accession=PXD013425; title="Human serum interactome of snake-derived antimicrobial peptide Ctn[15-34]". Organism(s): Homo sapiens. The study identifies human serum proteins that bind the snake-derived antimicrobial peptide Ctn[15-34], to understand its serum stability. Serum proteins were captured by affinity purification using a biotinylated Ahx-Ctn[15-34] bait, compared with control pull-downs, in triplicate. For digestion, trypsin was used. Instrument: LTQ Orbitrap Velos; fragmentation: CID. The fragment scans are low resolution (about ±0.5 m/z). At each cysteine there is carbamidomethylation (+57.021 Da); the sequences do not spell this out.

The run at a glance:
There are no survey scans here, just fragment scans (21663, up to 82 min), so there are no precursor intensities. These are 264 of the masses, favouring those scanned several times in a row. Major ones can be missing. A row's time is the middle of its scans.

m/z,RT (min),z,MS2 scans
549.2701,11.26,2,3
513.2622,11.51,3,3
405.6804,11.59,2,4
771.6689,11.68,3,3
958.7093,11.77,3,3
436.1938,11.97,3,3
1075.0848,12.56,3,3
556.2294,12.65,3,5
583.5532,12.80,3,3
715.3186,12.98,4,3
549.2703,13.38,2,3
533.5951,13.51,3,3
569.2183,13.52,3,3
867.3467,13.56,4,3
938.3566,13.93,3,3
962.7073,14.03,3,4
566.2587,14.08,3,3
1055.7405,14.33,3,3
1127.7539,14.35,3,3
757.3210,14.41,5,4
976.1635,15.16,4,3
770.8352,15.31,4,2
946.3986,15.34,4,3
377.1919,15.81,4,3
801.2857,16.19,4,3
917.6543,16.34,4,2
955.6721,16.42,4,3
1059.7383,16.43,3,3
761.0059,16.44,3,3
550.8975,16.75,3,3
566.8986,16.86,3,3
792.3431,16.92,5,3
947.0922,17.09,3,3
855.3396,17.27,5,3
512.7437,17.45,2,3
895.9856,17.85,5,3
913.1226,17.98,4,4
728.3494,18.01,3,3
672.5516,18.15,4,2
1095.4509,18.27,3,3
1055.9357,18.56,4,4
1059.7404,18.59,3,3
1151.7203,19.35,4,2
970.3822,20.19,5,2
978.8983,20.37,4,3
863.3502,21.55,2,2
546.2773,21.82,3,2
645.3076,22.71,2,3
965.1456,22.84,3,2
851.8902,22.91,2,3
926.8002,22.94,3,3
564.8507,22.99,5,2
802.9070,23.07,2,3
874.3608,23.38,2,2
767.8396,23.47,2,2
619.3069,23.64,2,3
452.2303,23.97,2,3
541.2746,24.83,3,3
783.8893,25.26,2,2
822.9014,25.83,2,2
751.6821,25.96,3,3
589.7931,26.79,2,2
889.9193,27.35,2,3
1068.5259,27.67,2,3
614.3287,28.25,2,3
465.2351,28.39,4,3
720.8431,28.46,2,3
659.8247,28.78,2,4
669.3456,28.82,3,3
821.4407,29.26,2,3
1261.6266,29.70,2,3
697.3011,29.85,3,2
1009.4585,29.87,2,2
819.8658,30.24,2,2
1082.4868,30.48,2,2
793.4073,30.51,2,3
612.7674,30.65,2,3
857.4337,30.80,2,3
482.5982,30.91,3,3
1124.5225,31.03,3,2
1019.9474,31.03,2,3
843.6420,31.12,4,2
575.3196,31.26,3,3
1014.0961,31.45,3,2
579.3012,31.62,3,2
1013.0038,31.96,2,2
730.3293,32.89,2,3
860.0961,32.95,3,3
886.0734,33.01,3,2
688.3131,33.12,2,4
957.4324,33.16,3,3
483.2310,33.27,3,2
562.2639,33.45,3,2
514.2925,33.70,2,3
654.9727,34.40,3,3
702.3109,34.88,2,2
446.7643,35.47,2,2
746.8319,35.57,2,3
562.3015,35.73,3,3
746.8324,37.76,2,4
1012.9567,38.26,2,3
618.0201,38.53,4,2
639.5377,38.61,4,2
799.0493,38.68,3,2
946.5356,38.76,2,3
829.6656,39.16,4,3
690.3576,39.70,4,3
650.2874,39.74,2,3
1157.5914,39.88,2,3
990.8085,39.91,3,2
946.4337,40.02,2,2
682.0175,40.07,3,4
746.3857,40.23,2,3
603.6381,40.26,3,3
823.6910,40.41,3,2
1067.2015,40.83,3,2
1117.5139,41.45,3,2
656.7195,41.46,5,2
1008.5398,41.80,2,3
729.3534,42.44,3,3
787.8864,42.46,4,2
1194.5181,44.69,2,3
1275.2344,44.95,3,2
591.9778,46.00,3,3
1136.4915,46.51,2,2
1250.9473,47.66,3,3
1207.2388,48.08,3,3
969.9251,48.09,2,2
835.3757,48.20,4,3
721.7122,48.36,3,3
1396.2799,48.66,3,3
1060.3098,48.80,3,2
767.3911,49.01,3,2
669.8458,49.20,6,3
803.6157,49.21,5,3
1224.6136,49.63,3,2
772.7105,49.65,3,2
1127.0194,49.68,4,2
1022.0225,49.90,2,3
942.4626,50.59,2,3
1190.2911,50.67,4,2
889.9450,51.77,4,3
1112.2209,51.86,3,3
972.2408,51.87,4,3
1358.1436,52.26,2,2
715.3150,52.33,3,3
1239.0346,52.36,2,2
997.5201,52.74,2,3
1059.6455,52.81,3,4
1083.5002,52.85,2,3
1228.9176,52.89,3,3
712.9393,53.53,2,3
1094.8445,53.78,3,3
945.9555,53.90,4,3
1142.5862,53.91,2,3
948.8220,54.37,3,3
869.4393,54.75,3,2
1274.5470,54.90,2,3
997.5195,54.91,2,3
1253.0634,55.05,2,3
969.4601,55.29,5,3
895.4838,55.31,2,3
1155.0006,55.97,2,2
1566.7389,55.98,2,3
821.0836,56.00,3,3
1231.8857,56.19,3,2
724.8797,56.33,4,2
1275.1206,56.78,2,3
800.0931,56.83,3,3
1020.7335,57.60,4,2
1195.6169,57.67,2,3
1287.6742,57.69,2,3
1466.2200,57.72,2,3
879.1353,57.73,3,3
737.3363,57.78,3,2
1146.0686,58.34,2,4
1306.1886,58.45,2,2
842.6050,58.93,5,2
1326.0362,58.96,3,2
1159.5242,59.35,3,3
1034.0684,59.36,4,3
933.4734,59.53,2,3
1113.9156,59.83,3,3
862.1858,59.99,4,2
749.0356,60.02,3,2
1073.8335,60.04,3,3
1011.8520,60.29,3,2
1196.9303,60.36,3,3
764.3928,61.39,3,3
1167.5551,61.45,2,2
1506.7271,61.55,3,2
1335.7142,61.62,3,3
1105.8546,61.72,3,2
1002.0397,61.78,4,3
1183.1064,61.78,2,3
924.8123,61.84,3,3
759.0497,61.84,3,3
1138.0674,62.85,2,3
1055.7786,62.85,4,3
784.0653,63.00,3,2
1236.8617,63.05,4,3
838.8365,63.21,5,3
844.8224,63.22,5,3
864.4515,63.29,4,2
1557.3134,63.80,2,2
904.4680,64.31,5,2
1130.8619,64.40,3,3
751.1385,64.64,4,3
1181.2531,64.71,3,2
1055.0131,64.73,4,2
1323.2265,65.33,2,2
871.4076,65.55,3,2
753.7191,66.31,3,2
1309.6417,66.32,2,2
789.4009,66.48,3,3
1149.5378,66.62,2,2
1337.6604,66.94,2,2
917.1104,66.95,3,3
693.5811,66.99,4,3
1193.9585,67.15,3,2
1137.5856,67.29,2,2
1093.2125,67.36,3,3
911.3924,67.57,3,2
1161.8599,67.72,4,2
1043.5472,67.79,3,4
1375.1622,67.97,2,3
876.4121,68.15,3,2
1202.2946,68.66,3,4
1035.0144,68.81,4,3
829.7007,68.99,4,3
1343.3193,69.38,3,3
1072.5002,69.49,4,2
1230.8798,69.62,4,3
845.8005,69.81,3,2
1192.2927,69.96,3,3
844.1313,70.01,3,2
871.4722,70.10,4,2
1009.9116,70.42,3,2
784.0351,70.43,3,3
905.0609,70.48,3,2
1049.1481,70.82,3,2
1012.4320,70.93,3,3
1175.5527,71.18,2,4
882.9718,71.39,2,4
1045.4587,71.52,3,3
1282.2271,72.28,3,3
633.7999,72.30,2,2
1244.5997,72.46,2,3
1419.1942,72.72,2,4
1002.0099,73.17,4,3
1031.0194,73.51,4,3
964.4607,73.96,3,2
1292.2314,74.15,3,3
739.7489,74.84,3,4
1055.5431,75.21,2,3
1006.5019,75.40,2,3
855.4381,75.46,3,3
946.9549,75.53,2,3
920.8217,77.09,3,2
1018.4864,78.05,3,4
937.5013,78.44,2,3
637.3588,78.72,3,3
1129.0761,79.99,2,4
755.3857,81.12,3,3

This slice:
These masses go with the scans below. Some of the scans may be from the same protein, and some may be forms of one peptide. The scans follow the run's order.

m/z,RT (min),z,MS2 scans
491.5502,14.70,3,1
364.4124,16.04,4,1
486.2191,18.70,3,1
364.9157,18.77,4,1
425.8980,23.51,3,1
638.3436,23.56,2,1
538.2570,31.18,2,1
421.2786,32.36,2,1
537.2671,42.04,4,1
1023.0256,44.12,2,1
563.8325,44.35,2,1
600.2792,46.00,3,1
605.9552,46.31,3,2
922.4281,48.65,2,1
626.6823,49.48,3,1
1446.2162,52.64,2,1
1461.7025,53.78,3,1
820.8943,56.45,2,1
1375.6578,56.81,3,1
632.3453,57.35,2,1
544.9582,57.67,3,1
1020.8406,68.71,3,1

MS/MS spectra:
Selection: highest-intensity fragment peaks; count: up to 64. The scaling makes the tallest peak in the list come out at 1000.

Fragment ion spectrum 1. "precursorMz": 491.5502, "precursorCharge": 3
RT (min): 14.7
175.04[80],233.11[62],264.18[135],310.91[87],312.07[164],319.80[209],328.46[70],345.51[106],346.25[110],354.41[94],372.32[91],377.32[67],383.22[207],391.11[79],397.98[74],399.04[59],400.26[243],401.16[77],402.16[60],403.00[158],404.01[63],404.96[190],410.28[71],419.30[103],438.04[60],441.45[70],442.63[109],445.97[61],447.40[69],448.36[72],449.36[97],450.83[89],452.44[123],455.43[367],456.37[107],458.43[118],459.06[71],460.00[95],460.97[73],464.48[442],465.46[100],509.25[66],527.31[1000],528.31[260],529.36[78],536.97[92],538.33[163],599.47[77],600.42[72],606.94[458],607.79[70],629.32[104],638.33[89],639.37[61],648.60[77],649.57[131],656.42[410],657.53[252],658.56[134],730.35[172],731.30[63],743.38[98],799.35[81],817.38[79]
Fragment ions: y(2) 312.07 | y(3) 383.22 | y(5) 527.31 | y(5)^2 264.18 | y(6) 656.42 | y(7) 743.38 | y(7)^2 372.32 | y(10)^2 538.33 | y(11)^2 606.94 | b(5) 629.32 | b(6) 730.35 | b(7) 817.38 | y(5)-18 509.25 | y(6)-18 638.33 | y(6)-18^2 319.80 | b(7)-18 799.35 | b(7)-18^2 400.26 | b(10)-18^2 536.97 | a(2) 233.11 | y(5) iso1 528.31 | b(6) iso1 731.30
Best hit: M[+15.9949]LHACTSEGSAHR, secure
From: Hepatocyte growth factor activator serine protease (HGFAC, Q04756)

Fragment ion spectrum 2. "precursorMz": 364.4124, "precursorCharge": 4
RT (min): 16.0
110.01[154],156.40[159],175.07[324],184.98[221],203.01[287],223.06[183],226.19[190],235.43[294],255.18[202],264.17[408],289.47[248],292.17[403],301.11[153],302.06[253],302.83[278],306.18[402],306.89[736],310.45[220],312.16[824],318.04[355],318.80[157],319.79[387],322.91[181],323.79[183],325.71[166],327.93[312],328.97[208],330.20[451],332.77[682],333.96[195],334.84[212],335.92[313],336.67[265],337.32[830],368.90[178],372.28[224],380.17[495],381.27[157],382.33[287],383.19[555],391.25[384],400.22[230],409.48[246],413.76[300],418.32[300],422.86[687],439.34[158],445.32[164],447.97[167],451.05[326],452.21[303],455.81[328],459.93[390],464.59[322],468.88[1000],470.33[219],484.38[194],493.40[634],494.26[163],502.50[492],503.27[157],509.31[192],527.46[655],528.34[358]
Fragment ions: -
Best hit: unidentified

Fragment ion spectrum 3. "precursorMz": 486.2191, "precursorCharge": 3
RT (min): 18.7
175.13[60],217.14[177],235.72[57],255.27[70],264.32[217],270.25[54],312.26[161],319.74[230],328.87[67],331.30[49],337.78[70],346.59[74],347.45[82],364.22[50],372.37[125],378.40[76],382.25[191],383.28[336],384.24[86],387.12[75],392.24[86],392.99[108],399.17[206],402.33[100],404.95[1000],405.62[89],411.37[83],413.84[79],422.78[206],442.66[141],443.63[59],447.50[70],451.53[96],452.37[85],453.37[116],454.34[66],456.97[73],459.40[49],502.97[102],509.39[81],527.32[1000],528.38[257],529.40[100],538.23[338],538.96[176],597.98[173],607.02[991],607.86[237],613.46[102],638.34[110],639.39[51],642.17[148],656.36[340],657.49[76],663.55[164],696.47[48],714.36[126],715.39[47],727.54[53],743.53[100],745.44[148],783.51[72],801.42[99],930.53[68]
Relative to scan 1, this peptide measures about 15.99 Da lighter. Shared peaks include that scan's y(2), y(3), y(5), y(5)^2, y(6), y(7), y(7)^2 and y(11)^2. Shifted by that mass: scan 1's b(6) to 714.36, b(7) to 801.42.
Fragment ions: y(1) 175.13 | y(2) 312.26 | y(3) 383.28 | y(4)^2 235.72 | y(5) 527.32 | y(5)^2 264.32 | y(6) 656.36 | y(6)^2 328.87 | y(7) 743.53 | y(7)^2 372.37 | y(8)^2 422.78 | y(9)^2 502.97 | y(11)^2 607.02 | y(11)^3 404.95 | y(12)^2 663.55 | b(3) 382.25 | b(4) 453.37 | b(6) 714.36 | b(7) 801.42 | b(8) 930.53 | b(12)^2 642.17 | y(6)-18 638.34 | y(6)-18^2 319.74 | y(8)-18^2 413.84 | y(11)-18^2 597.98 | b(3)-18 364.22 | b(7)-18^2 392.24 | a(2) 217.14 | y(3) iso1 384.24 | y(5) iso1 528.38 | y(6)-18 iso1 639.39 | y(6) iso1 657.49 | b(6) iso1 715.39
Best hit: MLHACTSEGSAHR, secure
From: Hepatocyte growth factor activator serine protease (HGFAC, Q04756)

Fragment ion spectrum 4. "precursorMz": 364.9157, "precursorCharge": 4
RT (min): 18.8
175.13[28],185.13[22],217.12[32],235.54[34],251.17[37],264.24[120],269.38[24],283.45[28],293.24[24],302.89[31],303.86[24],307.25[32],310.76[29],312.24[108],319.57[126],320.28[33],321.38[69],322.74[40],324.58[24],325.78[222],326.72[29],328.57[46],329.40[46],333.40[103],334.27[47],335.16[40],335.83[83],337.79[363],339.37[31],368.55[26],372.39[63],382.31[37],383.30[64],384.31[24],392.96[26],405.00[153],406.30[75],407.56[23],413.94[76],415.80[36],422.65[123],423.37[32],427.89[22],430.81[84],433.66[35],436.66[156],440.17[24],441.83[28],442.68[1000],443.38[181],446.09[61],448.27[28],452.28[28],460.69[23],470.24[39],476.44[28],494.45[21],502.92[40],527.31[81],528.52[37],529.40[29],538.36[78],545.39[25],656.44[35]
The same neutral mass as scan 3, at another charge and at about the same time. Shared peaks include scan 3's y(1), y(2), y(3), y(5), y(5)^2, y(6), y(8)^2 and y(11)^3.
Fragment ions: y(1) 175.13 | y(2) 312.24 | y(3) 383.30 | y(4) 470.24 | y(5) 527.31 | y(5)^2 264.24 | y(6) 656.44 | y(8)^2 422.65 | y(9)^3 335.83 | y(11)^3 405.00 | y(12)^3 442.68 | b(3) 382.31
Best hit: MLHACTSEGSAHR, secure
From: Hepatocyte growth factor activator serine protease (HGFAC, Q04756)

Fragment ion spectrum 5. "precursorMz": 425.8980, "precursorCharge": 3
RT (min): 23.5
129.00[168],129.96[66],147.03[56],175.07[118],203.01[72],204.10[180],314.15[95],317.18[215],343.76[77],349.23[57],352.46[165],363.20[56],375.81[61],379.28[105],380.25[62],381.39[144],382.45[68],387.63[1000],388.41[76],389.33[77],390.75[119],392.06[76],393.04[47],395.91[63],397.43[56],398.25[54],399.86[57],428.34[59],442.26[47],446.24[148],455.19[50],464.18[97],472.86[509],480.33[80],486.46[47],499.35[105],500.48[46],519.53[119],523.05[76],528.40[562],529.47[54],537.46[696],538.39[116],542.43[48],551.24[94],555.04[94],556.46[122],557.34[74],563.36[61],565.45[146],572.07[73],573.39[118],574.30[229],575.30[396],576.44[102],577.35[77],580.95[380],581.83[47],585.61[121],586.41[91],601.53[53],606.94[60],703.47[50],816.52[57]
Fragment ions: y(1) 147.03 | y(2) 204.10 | y(3) 317.18 | y(4) 446.24 | y(5) 575.30 | y(6) 703.47 | y(7) 816.52 | y(8)^2 472.86 | y(9)^2 537.46 | y(10)^2 580.95 | y(10)^3 387.63 | b(2) 203.01 | b(5) 573.39 | b(8)^2 480.33 | b(10)^2 565.45 | y(1)-18 129.00 | b(3)-18 314.15 | b(4)-18 442.26 | b(10)-18^2 556.46 | a(2) 175.07 | y(5) iso1 576.44
Best hit: DSEKLKEEIGK, secure
From: Apolipoprotein A-IV (APOA4, P06727)

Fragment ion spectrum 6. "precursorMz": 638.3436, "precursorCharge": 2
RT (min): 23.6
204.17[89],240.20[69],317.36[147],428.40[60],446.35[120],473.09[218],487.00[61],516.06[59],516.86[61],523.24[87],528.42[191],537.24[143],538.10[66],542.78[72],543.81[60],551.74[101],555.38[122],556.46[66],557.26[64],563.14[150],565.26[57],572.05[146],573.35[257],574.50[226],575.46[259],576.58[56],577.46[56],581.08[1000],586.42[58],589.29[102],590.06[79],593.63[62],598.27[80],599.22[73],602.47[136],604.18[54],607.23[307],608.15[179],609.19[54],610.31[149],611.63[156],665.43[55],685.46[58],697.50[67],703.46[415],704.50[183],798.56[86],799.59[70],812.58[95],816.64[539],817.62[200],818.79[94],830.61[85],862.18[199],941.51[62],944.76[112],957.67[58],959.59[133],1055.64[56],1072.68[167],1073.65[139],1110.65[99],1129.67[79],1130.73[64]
The same neutral mass as scan 5, in a different charge state and at about the same time. The peaks in common include that scan's y(2), y(3), y(4), y(5), y(6), y(7), y(8)^2 and y(10)^2.
Fragment ions: y(2) 204.17 | y(3) 317.36 | y(4) 446.35 | y(5) 575.46 | y(6) 703.46 | y(7) 816.64 | y(8) 944.76 | y(8)^2 473.09 | y(10)^2 581.08 | b(5) 573.35 | b(7) 830.61 | b(8) 959.59 | b(9) 1072.68 | b(10) 1129.67 | y(4)-18 428.40 | y(6)-18 685.46 | y(7)-18 798.56 | y(10)-18^2 572.05 | b(5)-18 555.38 | b(7)-18 812.58 | b(8)-18 941.51 | y(5) iso1 576.58 | y(6) iso1 704.50 | y(7) iso1 817.62 | b(10) iso1 1130.73
Best hit: DSEKLKEEIGK, secure
From: Apolipoprotein A-IV (APOA4, P06727)

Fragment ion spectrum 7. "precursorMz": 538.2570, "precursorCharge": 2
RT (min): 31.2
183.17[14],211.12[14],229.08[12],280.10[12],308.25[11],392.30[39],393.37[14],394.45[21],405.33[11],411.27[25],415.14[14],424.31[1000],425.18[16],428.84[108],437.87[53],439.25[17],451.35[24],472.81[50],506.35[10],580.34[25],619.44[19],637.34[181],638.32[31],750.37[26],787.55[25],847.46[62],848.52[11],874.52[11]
Fragment ions: y(3) 451.35 | y(4) 580.34 | y(5) 637.34 | y(6) 750.37 | y(7) 847.46 | y(7)^2 424.31 | y(8)-18^2 472.81 | b(2)-18 211.12 | b(3)-18 308.25 | a(4) 411.27 | y(5) iso1 638.32 | y(7) iso1 848.52
Best hit: LS[+27.9949]PLGEEM[+15.9949]R, uncertain / [+27.9949]-LSPLGEEM[+15.9949]R, uncertain
The site of the modification is ambiguous.
From: Apolipoprotein A-I (APOA1, P02647)

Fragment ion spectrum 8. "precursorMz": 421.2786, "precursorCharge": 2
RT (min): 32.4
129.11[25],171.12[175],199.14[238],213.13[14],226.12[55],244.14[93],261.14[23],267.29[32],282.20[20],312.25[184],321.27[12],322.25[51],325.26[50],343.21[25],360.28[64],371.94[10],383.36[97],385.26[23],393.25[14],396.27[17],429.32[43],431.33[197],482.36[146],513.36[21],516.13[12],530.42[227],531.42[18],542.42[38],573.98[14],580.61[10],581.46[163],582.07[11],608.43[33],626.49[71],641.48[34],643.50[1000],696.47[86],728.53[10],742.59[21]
Fragment ions: y(3) 360.28 | y(5) 530.42 | y(7) 742.59 | b(3) 312.25 | b(4) 383.36 | b(5) 482.36 | y(1)-18 129.11 | y(3)-17 343.21 | y(5)-17 513.36 | y(5) iso1 531.42
Best hit: VLVAVNVK, uncertain / VVLAVNVK, uncertain
These differ by one swap of neighbours.
From: TPR and ankyrin repeat-containing protein 1 (TRANK1, O15050), if the peptide is right

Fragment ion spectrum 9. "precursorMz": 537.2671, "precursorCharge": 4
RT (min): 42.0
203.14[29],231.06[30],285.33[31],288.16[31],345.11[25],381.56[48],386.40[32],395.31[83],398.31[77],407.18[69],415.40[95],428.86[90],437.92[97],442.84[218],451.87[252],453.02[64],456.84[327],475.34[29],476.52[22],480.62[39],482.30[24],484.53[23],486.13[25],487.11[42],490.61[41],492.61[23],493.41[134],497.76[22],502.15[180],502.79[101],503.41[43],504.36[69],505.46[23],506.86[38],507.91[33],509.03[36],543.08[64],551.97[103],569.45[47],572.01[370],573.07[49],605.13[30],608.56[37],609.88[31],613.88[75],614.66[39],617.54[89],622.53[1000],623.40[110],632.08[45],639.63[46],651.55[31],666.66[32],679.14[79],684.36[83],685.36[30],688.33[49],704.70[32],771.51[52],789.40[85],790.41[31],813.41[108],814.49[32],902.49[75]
Fragment ions: y(5) 504.36 | b(10) 902.49 | b(10)^2 451.87 | b(14)^2 622.53 | y(5) iso1 505.46
Best hit: [-17.0265]-QSSAVSTSGNLNGGIAAGSSGKGR, uncertain / EQM[+15.9949]FAAQEMFKTANKVTR, outside chance
The fragments do not clearly separate these candidates.
From: Set1/Ash2 histone methyltransferase complex subunit ASH2 (ASH2L, Q9UBL3), if the peptide is right

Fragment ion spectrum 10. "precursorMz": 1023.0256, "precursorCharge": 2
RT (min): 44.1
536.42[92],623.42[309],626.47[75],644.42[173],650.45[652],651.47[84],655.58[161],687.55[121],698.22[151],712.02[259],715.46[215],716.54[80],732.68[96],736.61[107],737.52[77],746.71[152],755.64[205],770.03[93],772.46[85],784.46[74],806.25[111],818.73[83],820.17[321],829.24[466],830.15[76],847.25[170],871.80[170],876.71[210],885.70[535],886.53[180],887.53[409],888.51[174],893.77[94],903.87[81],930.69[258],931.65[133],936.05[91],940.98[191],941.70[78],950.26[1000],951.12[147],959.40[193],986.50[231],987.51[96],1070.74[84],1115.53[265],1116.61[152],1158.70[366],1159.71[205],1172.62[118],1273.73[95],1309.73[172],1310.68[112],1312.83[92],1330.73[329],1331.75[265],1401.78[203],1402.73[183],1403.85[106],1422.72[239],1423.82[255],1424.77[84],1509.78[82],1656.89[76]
Fragment ions: y(4) 536.42 | y(5) 623.42 | y(6) 736.61 | y(8) 930.69 | y(10) 1158.70 | y(11) 1273.73 | y(12) 1330.73 | y(13) 1401.78 | y(14)^2 770.03 | y(15)^2 818.73 | y(16)^2 847.25 | b(6) 644.42 | b(7) 715.46 | b(8) 772.46 | b(9) 887.53 | b(10) 986.50 | b(11) 1115.53 | b(12) 1172.62 | b(13) 1309.73 | b(13)^2 655.58 | b(14) 1422.72 | b(15) 1509.78 | b(16) 1656.89 | b(16)^2 829.24 | b(17)^2 885.70 | b(18)^2 950.26 | b(6)-18 626.47 | a(7) 687.55 | b(15)^2 or b(8)-17 755.64 | b(7) iso1 716.54 | b(9) iso1 888.51 | y(8) iso1 931.65 | b(10) iso1 987.51 | b(11) iso1 1116.61 | y(10) iso1 1159.71 | b(13) iso1 1310.68 | y(12) iso1 1331.75 | y(13) iso1 1402.73 | b(14) iso1 1423.82
Best hit: [-17.0265]-QKLGPHAGDVEGHLSFLEK, secure
From: Apolipoprotein A-IV (APOA4, P06727)

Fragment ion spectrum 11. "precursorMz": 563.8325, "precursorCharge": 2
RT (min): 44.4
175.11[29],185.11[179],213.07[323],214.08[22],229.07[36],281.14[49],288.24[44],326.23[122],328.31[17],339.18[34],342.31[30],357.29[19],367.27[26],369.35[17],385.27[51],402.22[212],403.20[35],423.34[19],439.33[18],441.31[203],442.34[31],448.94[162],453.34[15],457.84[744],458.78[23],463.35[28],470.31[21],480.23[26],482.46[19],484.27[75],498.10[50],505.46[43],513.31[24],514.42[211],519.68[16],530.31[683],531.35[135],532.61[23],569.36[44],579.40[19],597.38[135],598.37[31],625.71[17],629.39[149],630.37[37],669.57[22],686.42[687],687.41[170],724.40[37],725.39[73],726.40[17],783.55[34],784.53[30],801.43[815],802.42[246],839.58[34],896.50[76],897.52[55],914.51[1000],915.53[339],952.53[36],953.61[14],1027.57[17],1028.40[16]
Fragment ions: y(1) 175.11 | y(2) 288.24 | y(3) 385.27 | y(6) 686.42 | b(3) 342.31 | b(4) 441.31 | b(6) 629.39 | b(8) 839.58 | b(9) 952.53 | y(3)-18 367.27 | y(8)-17 896.50 | b(7)-18 724.40 | b(7)-17 725.39 | b(4) iso1 442.34 | b(6) iso1 630.37 | y(6) iso1 687.41 | b(7)-17 iso1 726.40 | y(8)-17 iso1 897.52 | b(9) iso1 953.61
Best hit: NVQVSTLPLR, secure
From: Isoform 4 of E3 ubiquitin-protein ligase TRIM9 (TRIM9, Q9C026-4)

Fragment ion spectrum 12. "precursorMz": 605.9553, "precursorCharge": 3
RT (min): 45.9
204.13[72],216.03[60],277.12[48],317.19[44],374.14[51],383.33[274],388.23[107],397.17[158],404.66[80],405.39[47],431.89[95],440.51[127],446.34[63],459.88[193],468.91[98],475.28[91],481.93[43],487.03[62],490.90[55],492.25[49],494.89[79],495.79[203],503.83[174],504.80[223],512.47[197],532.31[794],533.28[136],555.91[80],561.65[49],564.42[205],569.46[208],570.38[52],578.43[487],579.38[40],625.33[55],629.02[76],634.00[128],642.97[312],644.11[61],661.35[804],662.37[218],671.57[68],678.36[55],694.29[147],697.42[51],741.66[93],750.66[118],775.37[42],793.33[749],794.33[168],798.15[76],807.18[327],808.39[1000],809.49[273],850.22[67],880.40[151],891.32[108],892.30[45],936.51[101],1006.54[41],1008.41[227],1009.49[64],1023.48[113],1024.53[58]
Fragment ions: y(2) 204.13 | y(3) 317.19 | y(4) 388.23 | y(5) 475.28 | y(6) 532.31 | y(7) 661.35 | y(8) 808.39 | y(8)^2 404.66 | y(9) 936.51 | y(9)^2 468.91 | y(10) 1023.48 | y(10)^2 512.47 | b(6) 694.29 | b(7) 793.33 | b(7)^2 397.17 | b(8) 880.40 | b(9) 1008.41 | b(9)^2 504.80 | b(10)^2 578.43 | b(11)^2 642.97 | b(14)^2 750.66 | y(9)-18^2 459.88 | b(7)-18 775.37 | b(8)-18^2 431.89 | b(9)-18^2 495.79 | b(10)-18^2 569.46 | b(11)-18^2 634.00 | b(15)^2 or y(15)^2 807.18 | y(6) iso1 533.28 | y(7) iso1 662.37 | b(7) iso1 794.33 | y(8) iso1 809.49 | b(9) iso1 1009.49 | y(10) iso1 1024.53
Best hit: DSGRDYVSQFEGSALGK, secure
From: Apolipoprotein A-I (APOA1, P02647)

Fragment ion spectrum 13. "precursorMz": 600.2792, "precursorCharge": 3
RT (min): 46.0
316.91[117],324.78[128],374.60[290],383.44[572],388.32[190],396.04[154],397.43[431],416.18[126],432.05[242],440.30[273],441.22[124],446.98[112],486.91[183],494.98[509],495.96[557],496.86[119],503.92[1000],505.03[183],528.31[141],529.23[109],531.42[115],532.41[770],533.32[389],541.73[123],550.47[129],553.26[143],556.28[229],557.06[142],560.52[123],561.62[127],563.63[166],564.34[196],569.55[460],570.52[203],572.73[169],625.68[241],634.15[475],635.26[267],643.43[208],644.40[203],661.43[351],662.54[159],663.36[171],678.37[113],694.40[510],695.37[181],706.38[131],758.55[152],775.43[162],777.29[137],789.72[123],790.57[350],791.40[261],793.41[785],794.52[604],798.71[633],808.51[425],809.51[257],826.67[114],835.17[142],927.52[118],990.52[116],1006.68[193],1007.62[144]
Compared with scan 12, this peptide measures about 17.03 Da lighter. The peaks in common include that scan's b(6), b(7), b(7)^2, y(4), y(6), y(7) and y(8). Moved by the same mass, divided by the ion's charge: that scan's y(10)^2 to 503.92.
Fragment ions: y(4) 388.32 | y(6) 532.41 | y(7) 661.43 | y(8) 808.51 | y(10)^2 503.92 | b(4) 416.18 | b(6) 694.40 | b(7) 793.41 | b(7)^2 397.43 | b(13)^2 706.38 | b(15)^2 798.71 | y(7)-18 643.43 | b(7)-18 775.43 | y(7) iso1 662.54 | b(6) iso1 695.37 | y(8) iso1 809.51
Best hit: DSGRDYVSQ[-17.0265]FEGSALGK, favoured
From: Apolipoprotein A-I (APOA1, P02647), if the peptide is right

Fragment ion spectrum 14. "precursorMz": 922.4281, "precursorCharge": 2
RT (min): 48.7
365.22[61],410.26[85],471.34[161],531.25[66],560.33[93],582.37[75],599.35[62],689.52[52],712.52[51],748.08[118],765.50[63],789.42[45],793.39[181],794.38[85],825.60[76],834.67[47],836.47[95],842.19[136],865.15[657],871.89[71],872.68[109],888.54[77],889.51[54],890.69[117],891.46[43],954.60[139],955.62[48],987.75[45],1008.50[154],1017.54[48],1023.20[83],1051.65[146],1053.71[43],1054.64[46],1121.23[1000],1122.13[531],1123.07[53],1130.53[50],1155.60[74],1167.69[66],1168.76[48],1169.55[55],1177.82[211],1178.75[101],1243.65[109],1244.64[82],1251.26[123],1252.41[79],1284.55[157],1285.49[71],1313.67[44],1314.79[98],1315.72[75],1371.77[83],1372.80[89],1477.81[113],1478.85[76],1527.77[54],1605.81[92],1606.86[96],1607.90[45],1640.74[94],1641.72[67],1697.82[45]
Compared with scan 12, this peptide measures about 28.00 Da heavier. Recurring here: that scan's b(7) and b(9). Moved by the same mass: that scan's y(6) to 560.33, y(7) to 689.52, y(8) to 836.47, y(10) to 1051.65.
Fragment ions: y(6) 560.33 | y(7) 689.52 | y(8) 836.47 | y(10) 1051.65 | y(12) 1313.67 | y(16)^2 865.15 | b(5) 531.25 | b(7) 793.39 | b(9) 1008.50 | b(10) 1155.60 | b(11) 1284.55 | b(14) 1527.77 | b(15) 1640.74 | b(16) 1697.82 | a(7) 765.50 | b(7) iso1 794.38 | b(11) iso1 1285.49 | b(15) iso1 1641.72
Best hit: DSGRDYVSQFEGS[+27.9949]ALGK, probable
From: Apolipoprotein A-I (APOA1, P02647)

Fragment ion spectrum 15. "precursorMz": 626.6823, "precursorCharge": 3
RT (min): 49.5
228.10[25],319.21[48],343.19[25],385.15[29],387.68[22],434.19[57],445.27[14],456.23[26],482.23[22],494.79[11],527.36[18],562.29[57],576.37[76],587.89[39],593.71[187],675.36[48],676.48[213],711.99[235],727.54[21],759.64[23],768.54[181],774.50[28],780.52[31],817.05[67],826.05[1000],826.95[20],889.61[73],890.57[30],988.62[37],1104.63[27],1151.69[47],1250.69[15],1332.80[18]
Fragment ions: y(3) 319.21 | y(4) 434.19 | y(5) 562.29 | y(6) 675.36 | y(7) 774.50 | y(7)^2 387.68 | y(8) 889.61 | y(9) 988.62 | y(10) 1151.69 | y(10)^2 576.37 | y(11) 1250.69 | y(12)^2 676.48 | y(13)^2 711.99 | y(14)^2 768.54 | y(15)^2 826.05 | b(2) 228.10 | b(3) 343.19 | b(4) 456.23 | b(5) 527.36 | b(7) 727.54 | b(10) 1104.63 | b(14)^2 780.52 | y(14)-18^2 759.64 | y(15)-18^2 817.05 | y(16)^3 or b(11)-18^2 593.71
Best hit: VKDLATVYVDVLKDSGR, secure
From: Apolipoprotein A-I (APOA1, P02647)

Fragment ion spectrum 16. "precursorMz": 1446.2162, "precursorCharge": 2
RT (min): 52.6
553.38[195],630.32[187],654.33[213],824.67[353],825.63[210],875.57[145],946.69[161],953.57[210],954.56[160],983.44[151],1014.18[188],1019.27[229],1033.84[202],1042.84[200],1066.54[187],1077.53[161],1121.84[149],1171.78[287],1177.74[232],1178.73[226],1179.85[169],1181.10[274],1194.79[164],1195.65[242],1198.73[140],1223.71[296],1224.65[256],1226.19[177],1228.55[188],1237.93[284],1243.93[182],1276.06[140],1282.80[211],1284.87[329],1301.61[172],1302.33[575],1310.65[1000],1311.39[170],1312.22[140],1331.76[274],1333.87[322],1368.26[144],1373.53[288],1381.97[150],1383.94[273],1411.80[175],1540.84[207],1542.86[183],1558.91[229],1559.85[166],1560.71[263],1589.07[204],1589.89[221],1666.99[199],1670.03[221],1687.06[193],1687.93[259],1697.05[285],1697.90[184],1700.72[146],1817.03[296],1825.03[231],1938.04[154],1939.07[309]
Fragment ions: y(4) 553.38 | y(5) 654.33 | y(7) 824.67 | y(8) 953.57 | y(9) 1066.54 | y(10) 1194.79 | y(11) 1331.76 | y(13) 1559.85 | y(14) 1687.93 | y(15) 1817.03 | y(22)^2 1310.65 | b(14) 1560.71 | b(17) 1939.07 | b(22)^2 1243.93 | y(10)-17 1177.74 | b(14)-18 or y(13)-17 1542.86 | y(7) iso1 825.63 | y(8) iso1 954.56
Best hit: SLAPYAQDTQEKLN[+0.9840]HQLEGLTFQMK, favoured / SLAPYAQ[+0.9840]DTQEKLNHQLEGLTFQMK, outside chance / SLAPYAQDTQ[+0.9840]EKLNHQLEGLTFQMK, outside chance
The site of the modification is ambiguous.
From: Apolipoprotein A-IV (APOA4, P06727)

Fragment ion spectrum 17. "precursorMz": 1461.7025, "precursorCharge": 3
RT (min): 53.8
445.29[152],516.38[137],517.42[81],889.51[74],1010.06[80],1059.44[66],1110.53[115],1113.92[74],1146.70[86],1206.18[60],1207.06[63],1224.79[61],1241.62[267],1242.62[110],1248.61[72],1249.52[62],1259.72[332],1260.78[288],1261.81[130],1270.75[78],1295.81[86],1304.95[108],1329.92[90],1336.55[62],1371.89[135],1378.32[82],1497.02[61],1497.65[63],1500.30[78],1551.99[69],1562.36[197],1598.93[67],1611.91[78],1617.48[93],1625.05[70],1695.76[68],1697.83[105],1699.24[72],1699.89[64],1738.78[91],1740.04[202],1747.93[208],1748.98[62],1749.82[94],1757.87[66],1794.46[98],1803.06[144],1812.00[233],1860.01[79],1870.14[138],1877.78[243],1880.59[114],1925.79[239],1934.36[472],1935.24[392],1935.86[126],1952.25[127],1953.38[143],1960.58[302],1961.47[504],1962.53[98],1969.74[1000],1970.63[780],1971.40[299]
Fragment ions: y(4) 445.29 | y(5) 516.38 | y(15) 1757.87 | b(9) 1059.44 | b(10) 1146.70 | b(11) 1259.72 | b(14) 1598.93 | b(29)^2 1747.93 | b(30)^2 1812.00 | b(31)^2 1877.78 | b(32)^2 1934.36 | b(33)^2 1969.74 | y(14)-17 1611.91 | b(11)-18 1241.62 | b(29)-18^2 1738.78 | b(30)-18^2 1803.06 | b(33)-18^2 1960.58 | a(15) 1699.89 | b(11)-18 iso1 1242.62 | b(11) iso1 1260.78
Best hit: EKESQDKTLSLPELEQQQEQQQEQQQEQVQMLAPLES as its M+1 isotope, outside chance / EKESQDKTLSLPELEQQQEQQQEQQQEQVQ[+0.9840]MLAPLES, outside chance / EKESQDKTLSLPELEQQQ[+0.9840]EQQQEQQQEQVQMLAPLES, outside chance / EKESQDKTLSLPELEQQ[+0.9840]QEQQQEQQQEQVQMLAPLES, outside chance
From: Apolipoprotein A-IV (APOA4, P06727), if the peptide is right

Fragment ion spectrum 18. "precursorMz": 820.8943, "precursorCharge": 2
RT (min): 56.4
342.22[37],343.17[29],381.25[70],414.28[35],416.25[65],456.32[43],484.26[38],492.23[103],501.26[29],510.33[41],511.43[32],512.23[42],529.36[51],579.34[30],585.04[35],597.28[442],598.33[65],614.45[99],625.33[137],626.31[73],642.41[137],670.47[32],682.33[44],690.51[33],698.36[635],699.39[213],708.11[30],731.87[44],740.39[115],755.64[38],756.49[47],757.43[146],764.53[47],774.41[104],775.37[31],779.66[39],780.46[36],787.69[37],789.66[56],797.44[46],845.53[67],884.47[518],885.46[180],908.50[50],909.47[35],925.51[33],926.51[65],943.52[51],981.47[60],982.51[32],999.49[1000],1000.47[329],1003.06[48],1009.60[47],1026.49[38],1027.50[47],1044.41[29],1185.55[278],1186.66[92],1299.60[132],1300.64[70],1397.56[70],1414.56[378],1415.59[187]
Fragment ions: y(3) 381.25 | y(4) 510.33 | y(5) 597.28 | y(6) 698.36 | y(7) 797.44 | y(8) 884.47 | y(9) 999.49 | y(10) 1185.55 | y(11) 1299.60 | y(12) 1414.56 | y(13)^2 764.53 | b(3) 342.22 | b(4) 456.32 | b(5) 642.41 | b(6) 757.43 | b(8) 943.52 | b(9) 1044.41 | y(4)-18 492.23 | y(5)-18 579.34 | y(9)-18 981.47 | y(12)-17 1397.56 | b(5)-17 625.33 | b(6)-17 740.39 | b(8)-18 925.51 | b(8)-17 926.51 | b(9)-18 1026.49 | b(9)-17 1027.50 | a(5) 614.45 | y(5) iso1 598.33 | b(5)-17 iso1 626.31 | y(6) iso1 699.39 | y(8) iso1 885.46 | y(9) iso1 1000.47 | y(10) iso1 1186.66 | y(11) iso1 1300.64 | y(12) iso1 1415.59
Best hit: LLDNWDSVTST[+27.9949]FSK, uncertain / LLDNWDSVTSTFS[+27.9949]K, outside chance / LLDNWDSVTS[+27.9949]TFSK, outside chance
The site of the modification is ambiguous.
From: Apolipoprotein A-I (APOA1, P02647)

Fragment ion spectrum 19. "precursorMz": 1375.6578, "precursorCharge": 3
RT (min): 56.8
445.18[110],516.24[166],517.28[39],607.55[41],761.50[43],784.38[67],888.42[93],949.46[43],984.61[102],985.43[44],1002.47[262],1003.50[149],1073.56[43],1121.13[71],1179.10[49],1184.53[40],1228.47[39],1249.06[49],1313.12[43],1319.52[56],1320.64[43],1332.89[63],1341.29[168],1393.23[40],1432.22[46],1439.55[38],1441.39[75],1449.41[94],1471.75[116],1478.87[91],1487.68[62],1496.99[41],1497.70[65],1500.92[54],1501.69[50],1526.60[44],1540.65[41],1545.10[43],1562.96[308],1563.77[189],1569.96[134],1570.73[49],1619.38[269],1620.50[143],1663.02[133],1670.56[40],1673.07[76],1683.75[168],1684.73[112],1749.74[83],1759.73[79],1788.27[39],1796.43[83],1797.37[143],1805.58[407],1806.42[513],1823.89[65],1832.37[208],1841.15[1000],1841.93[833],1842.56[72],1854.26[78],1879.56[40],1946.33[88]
Fragment ions: y(4) 445.18 | y(5) 516.24 | y(8) 888.42 | b(9) 1002.47 | b(11) 1228.47 | b(20)^2 1184.53 | b(21)^2 1249.06 | b(22)^2 1313.12 | b(24)^2 1441.39 | b(26)^2 1569.96 | b(27)^2 1619.38 | b(28)^2 1683.75 | b(30)^2 1805.58 | b(31)^2 1841.15 | b(7)-18 784.38 | b(24)-18^2 1432.22 | b(30)-18^2 1796.43 | y(5) iso1 517.28 | b(9) iso1 1003.50
Best hit: ESQDKTLSLPELEQQQEQQQEQQQEQVQMLAPLES, probable
From: Apolipoprotein A-IV (APOA4, P06727)

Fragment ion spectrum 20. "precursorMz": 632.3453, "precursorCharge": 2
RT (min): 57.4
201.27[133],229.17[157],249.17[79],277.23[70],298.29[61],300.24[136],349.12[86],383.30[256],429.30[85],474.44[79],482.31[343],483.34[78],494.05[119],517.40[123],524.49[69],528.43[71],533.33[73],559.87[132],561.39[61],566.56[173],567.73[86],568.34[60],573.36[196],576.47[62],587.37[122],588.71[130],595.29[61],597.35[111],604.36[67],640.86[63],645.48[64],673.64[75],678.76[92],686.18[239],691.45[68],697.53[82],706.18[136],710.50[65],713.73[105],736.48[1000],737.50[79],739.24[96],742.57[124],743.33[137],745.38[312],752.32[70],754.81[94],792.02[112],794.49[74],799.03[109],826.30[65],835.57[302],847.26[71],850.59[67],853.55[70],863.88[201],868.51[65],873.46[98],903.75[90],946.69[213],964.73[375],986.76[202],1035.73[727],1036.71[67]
Fragment ions: y(4) 474.44 | y(5) 573.36 | y(6) 736.48 | y(7) 835.57 | y(8) 964.73 | y(9) 1035.73 | b(2) 229.17 | b(3) 300.24 | b(4) 429.30 | b(5) 528.43 | b(6) 691.45 | a(2) 201.27 | y(6) iso1 737.50 | y(9) iso1 1036.71
Best hit: DLAT[+27.9949]VYVDVLK, probable
From: Apolipoprotein A-I (APOA1, P02647)

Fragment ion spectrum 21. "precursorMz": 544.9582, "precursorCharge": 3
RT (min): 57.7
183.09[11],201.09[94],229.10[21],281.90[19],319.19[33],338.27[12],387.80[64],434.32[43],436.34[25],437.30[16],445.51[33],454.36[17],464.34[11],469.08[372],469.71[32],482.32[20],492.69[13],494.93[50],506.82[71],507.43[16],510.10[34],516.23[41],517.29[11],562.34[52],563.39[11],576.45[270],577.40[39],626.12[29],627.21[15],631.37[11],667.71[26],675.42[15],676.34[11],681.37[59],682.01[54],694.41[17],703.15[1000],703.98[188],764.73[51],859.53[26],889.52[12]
Relative to scan 15, the neutral mass is about 245.17 Da lighter. Shared peaks include scan 15's y(3), y(4), y(5), y(7)^2, y(8) and y(10)^2. Moved by the same mass, divided by the ion's charge: scan 15's b(7) to 482.32 (b(5) here), b(10) to 859.53 (b(8) here), y(15)^2 to 703.15 (y(13)^2 here).
Fragment ions: y(3) 319.19 | y(4) 434.32 | y(5) 562.34 | y(7)^2 387.80 | y(8) 889.52 | y(9)^2 494.93 | y(10)^2 576.45 | y(11)^2 626.12 | y(12)^2 667.71 | y(13)^2 703.15 | y(13)^3 469.08 | b(2) 229.10 | b(5) 482.32 | b(8) 859.53 | y(8)-18^2 436.34 | a(2) 201.09 | y(5) iso1 563.39
Best hit: DLAT[-18.0106]VYVDVLKDSGR, favoured
From: Apolipoprotein A-I (APOA1, P02647), if the peptide is right

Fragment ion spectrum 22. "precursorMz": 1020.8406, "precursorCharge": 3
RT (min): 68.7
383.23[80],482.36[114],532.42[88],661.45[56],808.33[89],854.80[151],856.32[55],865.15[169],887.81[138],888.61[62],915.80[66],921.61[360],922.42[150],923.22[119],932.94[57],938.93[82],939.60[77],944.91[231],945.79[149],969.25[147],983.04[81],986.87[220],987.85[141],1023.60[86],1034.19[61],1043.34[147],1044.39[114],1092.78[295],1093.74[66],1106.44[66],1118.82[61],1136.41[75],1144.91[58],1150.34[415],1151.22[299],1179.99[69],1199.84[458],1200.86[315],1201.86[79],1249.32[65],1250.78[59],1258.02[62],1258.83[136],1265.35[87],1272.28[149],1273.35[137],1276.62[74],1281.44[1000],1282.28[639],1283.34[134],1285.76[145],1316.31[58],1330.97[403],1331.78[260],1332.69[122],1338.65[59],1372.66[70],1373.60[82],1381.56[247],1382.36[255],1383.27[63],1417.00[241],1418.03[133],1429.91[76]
Relative to scan 12, this peptide measures about 1244.66 Da heavier. The peaks in common include that scan's y(6), y(7), y(8) and y(10). Moved by the same mass, divided by the ion's charge: that scan's b(11)^2 to 1265.35 (b(22)^2 here).
Fragment ions: y(6) 532.42 | y(7) 661.45 | y(8) 808.33 | y(10) 1023.60 | y(12) 1285.76 | y(16)^2 865.15 | y(18)^2 986.87 | y(19)^2 1043.34 | y(20)^2 1092.78 | y(21)^2 1150.34 | y(22)^2 1199.84 | y(23)^2 1281.44 | y(23)^3 854.80 | y(24)^2 1330.97 | y(25)^2 1381.56 | y(25)^3 921.61 | y(26)^2 1417.00 | y(26)^3 944.91 | b(22)^2 1265.35 | y(19)-18^2 1034.19 | y(23)-18^2 1272.28 | b(4)-18 383.23 | b(5)-18 482.36
Best hit: DLATVYVDVLKDS[+27.9949]GRDYVSQFEGSALGK, probable
From: Apolipoprotein A-I (APOA1, P02647)

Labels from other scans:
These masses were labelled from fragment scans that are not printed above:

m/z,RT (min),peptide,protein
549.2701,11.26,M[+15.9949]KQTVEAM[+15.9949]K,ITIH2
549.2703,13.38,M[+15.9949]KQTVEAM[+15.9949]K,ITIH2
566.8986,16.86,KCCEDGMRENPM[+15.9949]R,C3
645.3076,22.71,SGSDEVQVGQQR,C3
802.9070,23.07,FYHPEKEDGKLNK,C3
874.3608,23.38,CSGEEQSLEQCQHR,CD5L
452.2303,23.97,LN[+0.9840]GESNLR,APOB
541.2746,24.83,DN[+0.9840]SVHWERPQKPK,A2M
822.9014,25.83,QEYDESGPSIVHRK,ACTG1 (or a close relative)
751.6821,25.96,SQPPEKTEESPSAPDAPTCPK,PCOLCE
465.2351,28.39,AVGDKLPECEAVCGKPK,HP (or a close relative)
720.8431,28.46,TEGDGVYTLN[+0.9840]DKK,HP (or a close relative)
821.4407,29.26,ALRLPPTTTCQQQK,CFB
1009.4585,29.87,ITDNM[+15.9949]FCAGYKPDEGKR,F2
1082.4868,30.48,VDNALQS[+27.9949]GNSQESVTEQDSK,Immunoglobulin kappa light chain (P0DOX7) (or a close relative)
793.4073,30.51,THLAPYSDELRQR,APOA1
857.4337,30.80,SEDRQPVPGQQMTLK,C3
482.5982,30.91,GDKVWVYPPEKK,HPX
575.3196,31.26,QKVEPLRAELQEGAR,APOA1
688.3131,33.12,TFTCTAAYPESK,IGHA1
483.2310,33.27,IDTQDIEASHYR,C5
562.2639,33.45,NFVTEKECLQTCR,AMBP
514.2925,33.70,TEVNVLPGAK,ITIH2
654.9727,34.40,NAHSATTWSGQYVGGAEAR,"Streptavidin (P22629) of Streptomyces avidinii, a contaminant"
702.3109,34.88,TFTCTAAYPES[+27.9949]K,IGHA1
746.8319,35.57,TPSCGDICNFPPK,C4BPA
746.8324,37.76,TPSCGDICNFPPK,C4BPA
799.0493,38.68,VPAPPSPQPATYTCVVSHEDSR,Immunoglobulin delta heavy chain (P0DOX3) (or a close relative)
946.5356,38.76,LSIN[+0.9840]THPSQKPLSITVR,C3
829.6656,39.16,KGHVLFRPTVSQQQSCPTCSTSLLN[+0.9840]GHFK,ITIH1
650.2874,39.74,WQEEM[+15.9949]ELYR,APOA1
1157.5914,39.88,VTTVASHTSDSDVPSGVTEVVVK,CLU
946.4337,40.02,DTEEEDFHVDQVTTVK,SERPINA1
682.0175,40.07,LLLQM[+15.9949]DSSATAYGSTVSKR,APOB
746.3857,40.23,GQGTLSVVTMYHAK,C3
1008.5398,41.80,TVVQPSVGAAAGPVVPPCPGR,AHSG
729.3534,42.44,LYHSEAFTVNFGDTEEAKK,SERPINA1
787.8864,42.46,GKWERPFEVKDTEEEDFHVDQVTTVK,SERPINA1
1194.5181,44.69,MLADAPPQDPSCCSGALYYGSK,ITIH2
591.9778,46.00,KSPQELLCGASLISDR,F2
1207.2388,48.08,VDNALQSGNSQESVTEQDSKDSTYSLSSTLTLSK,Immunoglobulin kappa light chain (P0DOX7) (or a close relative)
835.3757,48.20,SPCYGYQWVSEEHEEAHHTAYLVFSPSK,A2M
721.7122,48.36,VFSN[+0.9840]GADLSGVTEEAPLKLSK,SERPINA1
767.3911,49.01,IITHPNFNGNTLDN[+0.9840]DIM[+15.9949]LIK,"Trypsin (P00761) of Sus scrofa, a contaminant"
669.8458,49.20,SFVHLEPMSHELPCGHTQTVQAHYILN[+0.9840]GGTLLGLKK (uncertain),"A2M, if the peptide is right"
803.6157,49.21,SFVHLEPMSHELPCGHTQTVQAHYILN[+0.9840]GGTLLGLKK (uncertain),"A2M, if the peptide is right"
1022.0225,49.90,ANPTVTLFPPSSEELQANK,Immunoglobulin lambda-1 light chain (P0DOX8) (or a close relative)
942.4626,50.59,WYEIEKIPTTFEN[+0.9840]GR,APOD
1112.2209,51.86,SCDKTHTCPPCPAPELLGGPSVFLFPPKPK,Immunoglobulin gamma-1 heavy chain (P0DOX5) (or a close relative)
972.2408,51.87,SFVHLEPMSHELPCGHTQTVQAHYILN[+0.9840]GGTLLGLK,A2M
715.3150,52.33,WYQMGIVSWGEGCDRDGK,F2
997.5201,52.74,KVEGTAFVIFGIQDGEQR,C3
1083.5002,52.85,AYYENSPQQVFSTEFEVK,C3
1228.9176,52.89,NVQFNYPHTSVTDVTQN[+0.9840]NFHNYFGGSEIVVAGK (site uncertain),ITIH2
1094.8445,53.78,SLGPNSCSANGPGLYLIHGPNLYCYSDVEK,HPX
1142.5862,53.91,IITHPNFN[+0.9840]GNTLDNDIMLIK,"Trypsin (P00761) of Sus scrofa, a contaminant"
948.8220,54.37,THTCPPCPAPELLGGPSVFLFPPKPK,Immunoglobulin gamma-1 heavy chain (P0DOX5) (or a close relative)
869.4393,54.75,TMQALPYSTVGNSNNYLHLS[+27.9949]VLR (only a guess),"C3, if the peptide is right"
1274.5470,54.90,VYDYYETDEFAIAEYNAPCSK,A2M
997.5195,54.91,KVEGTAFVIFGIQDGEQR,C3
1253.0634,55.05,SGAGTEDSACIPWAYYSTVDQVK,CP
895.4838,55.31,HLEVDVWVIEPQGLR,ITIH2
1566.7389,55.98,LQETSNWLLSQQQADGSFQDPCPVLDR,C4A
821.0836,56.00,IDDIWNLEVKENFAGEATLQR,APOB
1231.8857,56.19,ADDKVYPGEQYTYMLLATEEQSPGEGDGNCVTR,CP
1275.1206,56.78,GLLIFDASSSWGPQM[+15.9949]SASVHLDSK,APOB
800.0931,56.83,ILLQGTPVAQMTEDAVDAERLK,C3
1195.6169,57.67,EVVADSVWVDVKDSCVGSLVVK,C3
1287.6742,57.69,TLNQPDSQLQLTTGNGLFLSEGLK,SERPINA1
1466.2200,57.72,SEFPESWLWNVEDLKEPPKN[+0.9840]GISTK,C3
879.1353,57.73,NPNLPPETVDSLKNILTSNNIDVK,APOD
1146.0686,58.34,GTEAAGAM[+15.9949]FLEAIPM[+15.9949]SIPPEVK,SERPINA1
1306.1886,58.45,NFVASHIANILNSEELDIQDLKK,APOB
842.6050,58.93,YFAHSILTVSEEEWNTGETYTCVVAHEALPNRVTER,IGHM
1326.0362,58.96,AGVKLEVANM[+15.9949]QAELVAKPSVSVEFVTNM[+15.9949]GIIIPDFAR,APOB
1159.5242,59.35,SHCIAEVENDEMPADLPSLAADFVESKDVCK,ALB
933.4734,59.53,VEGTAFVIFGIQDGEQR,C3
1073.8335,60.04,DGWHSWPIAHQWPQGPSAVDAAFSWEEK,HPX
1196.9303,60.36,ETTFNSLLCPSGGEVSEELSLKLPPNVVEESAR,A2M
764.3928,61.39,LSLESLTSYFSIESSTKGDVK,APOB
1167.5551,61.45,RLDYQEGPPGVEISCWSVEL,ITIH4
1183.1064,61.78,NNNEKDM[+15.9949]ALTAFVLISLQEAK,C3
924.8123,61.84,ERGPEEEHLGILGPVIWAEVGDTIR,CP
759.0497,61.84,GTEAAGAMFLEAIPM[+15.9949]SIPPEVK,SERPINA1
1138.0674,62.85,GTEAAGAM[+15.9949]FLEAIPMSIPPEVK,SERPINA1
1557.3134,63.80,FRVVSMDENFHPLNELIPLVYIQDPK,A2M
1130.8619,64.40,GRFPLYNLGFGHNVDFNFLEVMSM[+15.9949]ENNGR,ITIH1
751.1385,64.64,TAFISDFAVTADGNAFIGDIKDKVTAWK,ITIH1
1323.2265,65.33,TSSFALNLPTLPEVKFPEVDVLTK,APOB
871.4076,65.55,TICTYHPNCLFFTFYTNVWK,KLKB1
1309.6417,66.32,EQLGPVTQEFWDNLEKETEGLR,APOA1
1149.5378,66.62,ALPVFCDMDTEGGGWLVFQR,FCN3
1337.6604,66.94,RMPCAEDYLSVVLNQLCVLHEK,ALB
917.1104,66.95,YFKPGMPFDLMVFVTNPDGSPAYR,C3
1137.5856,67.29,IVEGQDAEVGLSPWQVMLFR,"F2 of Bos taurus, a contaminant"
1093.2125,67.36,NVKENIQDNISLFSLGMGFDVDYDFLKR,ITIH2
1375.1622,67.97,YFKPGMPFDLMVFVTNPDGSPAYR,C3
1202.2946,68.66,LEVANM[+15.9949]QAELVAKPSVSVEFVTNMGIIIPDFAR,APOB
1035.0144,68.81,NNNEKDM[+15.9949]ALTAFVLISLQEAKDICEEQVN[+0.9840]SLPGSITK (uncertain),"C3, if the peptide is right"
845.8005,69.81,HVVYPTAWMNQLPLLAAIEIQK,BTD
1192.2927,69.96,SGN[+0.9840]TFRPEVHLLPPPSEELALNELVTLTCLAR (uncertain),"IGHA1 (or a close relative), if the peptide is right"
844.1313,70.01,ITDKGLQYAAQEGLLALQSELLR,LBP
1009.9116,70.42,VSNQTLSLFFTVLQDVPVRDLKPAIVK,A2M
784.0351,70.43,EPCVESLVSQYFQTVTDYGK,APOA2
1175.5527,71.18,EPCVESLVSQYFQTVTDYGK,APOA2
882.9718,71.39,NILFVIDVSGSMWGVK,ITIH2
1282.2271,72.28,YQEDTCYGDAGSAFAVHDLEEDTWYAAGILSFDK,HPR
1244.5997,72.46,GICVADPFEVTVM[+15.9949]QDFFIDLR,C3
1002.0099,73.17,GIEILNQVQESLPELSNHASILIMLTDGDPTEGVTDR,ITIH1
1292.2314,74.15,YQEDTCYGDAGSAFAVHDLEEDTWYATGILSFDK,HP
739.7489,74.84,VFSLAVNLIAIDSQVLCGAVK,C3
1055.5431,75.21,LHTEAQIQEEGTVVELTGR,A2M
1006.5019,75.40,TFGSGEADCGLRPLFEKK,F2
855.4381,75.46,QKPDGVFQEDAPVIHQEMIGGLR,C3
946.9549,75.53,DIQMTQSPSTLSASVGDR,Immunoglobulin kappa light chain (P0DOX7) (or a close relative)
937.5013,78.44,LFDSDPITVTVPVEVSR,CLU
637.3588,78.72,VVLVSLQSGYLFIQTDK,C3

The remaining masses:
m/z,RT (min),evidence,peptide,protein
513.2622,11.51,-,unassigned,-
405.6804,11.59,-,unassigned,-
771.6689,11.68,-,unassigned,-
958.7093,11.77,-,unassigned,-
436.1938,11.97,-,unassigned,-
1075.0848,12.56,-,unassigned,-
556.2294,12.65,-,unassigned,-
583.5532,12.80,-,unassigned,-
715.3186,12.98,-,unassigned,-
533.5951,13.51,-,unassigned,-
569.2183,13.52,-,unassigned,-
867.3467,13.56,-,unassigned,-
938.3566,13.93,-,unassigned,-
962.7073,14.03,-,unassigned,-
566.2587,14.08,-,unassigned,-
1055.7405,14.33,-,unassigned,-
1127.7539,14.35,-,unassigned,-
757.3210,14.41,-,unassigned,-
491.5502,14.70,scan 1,M[+15.9949]LHACTSEGSAHR,HGFAC
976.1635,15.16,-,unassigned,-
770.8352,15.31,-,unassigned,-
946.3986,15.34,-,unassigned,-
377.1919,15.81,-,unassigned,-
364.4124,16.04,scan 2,unassigned,-
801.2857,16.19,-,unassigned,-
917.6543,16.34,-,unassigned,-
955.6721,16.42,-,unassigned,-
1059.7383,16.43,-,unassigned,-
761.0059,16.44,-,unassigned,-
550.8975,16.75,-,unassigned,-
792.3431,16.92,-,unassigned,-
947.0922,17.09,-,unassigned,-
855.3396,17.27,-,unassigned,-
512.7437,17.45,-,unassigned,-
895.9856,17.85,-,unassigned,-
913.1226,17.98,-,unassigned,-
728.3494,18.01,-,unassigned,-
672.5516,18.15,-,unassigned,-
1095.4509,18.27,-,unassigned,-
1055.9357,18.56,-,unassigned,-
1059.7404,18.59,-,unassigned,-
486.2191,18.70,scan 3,MLHACTSEGSAHR,HGFAC
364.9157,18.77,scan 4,MLHACTSEGSAHR,HGFAC
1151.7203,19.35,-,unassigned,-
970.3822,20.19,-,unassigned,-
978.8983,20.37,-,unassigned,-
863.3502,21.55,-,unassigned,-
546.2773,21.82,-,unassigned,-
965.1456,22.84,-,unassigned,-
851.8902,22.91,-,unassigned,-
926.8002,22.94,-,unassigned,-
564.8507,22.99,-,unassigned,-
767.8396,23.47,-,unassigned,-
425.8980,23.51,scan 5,DSEKLKEEIGK,APOA4
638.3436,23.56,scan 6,DSEKLKEEIGK,APOA4
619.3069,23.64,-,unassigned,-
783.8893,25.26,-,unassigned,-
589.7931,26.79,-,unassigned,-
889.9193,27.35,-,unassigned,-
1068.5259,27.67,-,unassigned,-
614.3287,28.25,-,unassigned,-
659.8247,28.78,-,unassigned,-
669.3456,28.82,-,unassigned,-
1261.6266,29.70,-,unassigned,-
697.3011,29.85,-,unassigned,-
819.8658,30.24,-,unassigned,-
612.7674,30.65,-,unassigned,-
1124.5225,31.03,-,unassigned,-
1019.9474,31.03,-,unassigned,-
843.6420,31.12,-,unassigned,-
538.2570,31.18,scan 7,LS[+27.9949]PLGEEM[+15.9949]R (site uncertain),APOA1
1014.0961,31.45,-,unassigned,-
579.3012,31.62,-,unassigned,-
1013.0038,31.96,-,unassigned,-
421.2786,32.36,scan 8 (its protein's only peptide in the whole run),VLVAVNVK (only a guess),"TRANK1, if the peptide is right (rests on one peptide)"
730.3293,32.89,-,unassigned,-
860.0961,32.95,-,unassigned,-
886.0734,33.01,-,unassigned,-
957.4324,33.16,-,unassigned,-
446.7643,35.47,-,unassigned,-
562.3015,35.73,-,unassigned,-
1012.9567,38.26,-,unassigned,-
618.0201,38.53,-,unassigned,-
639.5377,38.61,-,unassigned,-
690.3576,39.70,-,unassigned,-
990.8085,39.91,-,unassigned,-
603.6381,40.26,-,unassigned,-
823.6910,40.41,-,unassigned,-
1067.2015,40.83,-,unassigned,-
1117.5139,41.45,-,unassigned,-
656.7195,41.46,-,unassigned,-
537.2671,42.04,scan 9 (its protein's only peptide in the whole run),[-17.0265]-QSSAVSTSGNLNGGIAAGSSGKGR (uncertain),"ASH2L, if the peptide is right (rests on one peptide)"
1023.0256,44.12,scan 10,[-17.0265]-QKLGPHAGDVEGHLSFLEK,APOA4
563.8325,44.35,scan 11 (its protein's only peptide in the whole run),NVQVSTLPLR,TRIM9 (rests on one peptide)
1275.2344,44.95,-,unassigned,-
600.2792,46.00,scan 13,DSGRDYVSQ[-17.0265]FEGSALGK (uncertain),"APOA1, if the peptide is right"
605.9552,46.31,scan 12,DSGRDYVSQFEGSALGK,APOA1
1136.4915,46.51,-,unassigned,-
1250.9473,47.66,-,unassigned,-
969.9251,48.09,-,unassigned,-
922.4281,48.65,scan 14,DSGRDYVSQFEGS[+27.9949]ALGK,APOA1
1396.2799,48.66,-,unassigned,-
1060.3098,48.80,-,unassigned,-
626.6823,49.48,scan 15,VKDLATVYVDVLKDSGR,APOA1
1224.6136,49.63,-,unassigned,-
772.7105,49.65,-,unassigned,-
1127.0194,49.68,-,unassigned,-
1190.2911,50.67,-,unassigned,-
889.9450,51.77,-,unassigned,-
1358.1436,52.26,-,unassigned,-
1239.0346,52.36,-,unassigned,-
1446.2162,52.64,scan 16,SLAPYAQDTQEKLN[+0.9840]HQLEGLTFQMK (site uncertain),APOA4
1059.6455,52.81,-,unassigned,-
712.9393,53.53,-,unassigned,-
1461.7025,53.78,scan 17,EKESQDKTLSLPELEQQQEQQQEQQQEQVQMLAPLES as its M+1 isotope (only a guess),"APOA4, if the peptide is right"
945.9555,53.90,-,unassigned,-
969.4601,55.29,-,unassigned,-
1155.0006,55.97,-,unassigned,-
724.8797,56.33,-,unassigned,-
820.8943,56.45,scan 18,LLDNWDSVTST[+27.9949]FSK (site uncertain),APOA1
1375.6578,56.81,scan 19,ESQDKTLSLPELEQQQEQQQEQQQEQVQMLAPLES,APOA4
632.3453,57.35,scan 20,DLAT[+27.9949]VYVDVLK,APOA1
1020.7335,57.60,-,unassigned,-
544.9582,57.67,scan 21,DLAT[-18.0106]VYVDVLKDSGR (uncertain),"APOA1, if the peptide is right"
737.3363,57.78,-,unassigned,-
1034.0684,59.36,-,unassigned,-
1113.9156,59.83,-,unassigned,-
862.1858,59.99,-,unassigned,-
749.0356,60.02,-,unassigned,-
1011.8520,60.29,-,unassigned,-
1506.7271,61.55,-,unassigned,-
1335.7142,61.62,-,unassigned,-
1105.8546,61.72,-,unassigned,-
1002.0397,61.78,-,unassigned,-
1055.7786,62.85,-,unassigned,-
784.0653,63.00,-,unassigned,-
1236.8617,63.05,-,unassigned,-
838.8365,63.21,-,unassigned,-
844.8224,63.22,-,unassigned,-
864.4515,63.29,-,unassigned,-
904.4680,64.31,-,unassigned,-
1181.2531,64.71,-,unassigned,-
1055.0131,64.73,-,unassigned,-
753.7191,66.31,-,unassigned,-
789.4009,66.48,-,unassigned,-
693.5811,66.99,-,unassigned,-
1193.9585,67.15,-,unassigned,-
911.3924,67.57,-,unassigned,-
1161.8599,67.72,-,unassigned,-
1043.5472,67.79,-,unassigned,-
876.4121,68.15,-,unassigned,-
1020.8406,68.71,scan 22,DLATVYVDVLKDS[+27.9949]GRDYVSQFEGSALGK,APOA1
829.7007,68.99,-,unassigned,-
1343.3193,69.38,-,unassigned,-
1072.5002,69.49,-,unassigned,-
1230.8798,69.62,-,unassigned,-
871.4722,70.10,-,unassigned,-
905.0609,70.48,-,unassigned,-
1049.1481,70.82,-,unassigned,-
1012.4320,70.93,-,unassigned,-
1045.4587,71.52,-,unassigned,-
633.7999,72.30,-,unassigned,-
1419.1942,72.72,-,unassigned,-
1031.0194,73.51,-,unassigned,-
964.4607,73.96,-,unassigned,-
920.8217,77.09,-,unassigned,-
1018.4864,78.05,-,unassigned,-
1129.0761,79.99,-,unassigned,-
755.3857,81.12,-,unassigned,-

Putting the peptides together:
- Scans 5, 6, 10, 16 and 19: 4 peptides of Apolipoprotein A-IV (APOA4, P06727). These scans cover residues 94-104, 222-246, 327-345 and 362-396 of its 396 residues. Scan 17 may belong here too.
- Scans 7, 12, 14, 15, 18, 20 and 22: 6 peptides of Apolipoprotein A-I (APOA1, P02647). These scans cover residues 35-64, 70-83 and 165-173 of its 267 residues. Scans 13 and 21 may belong here too.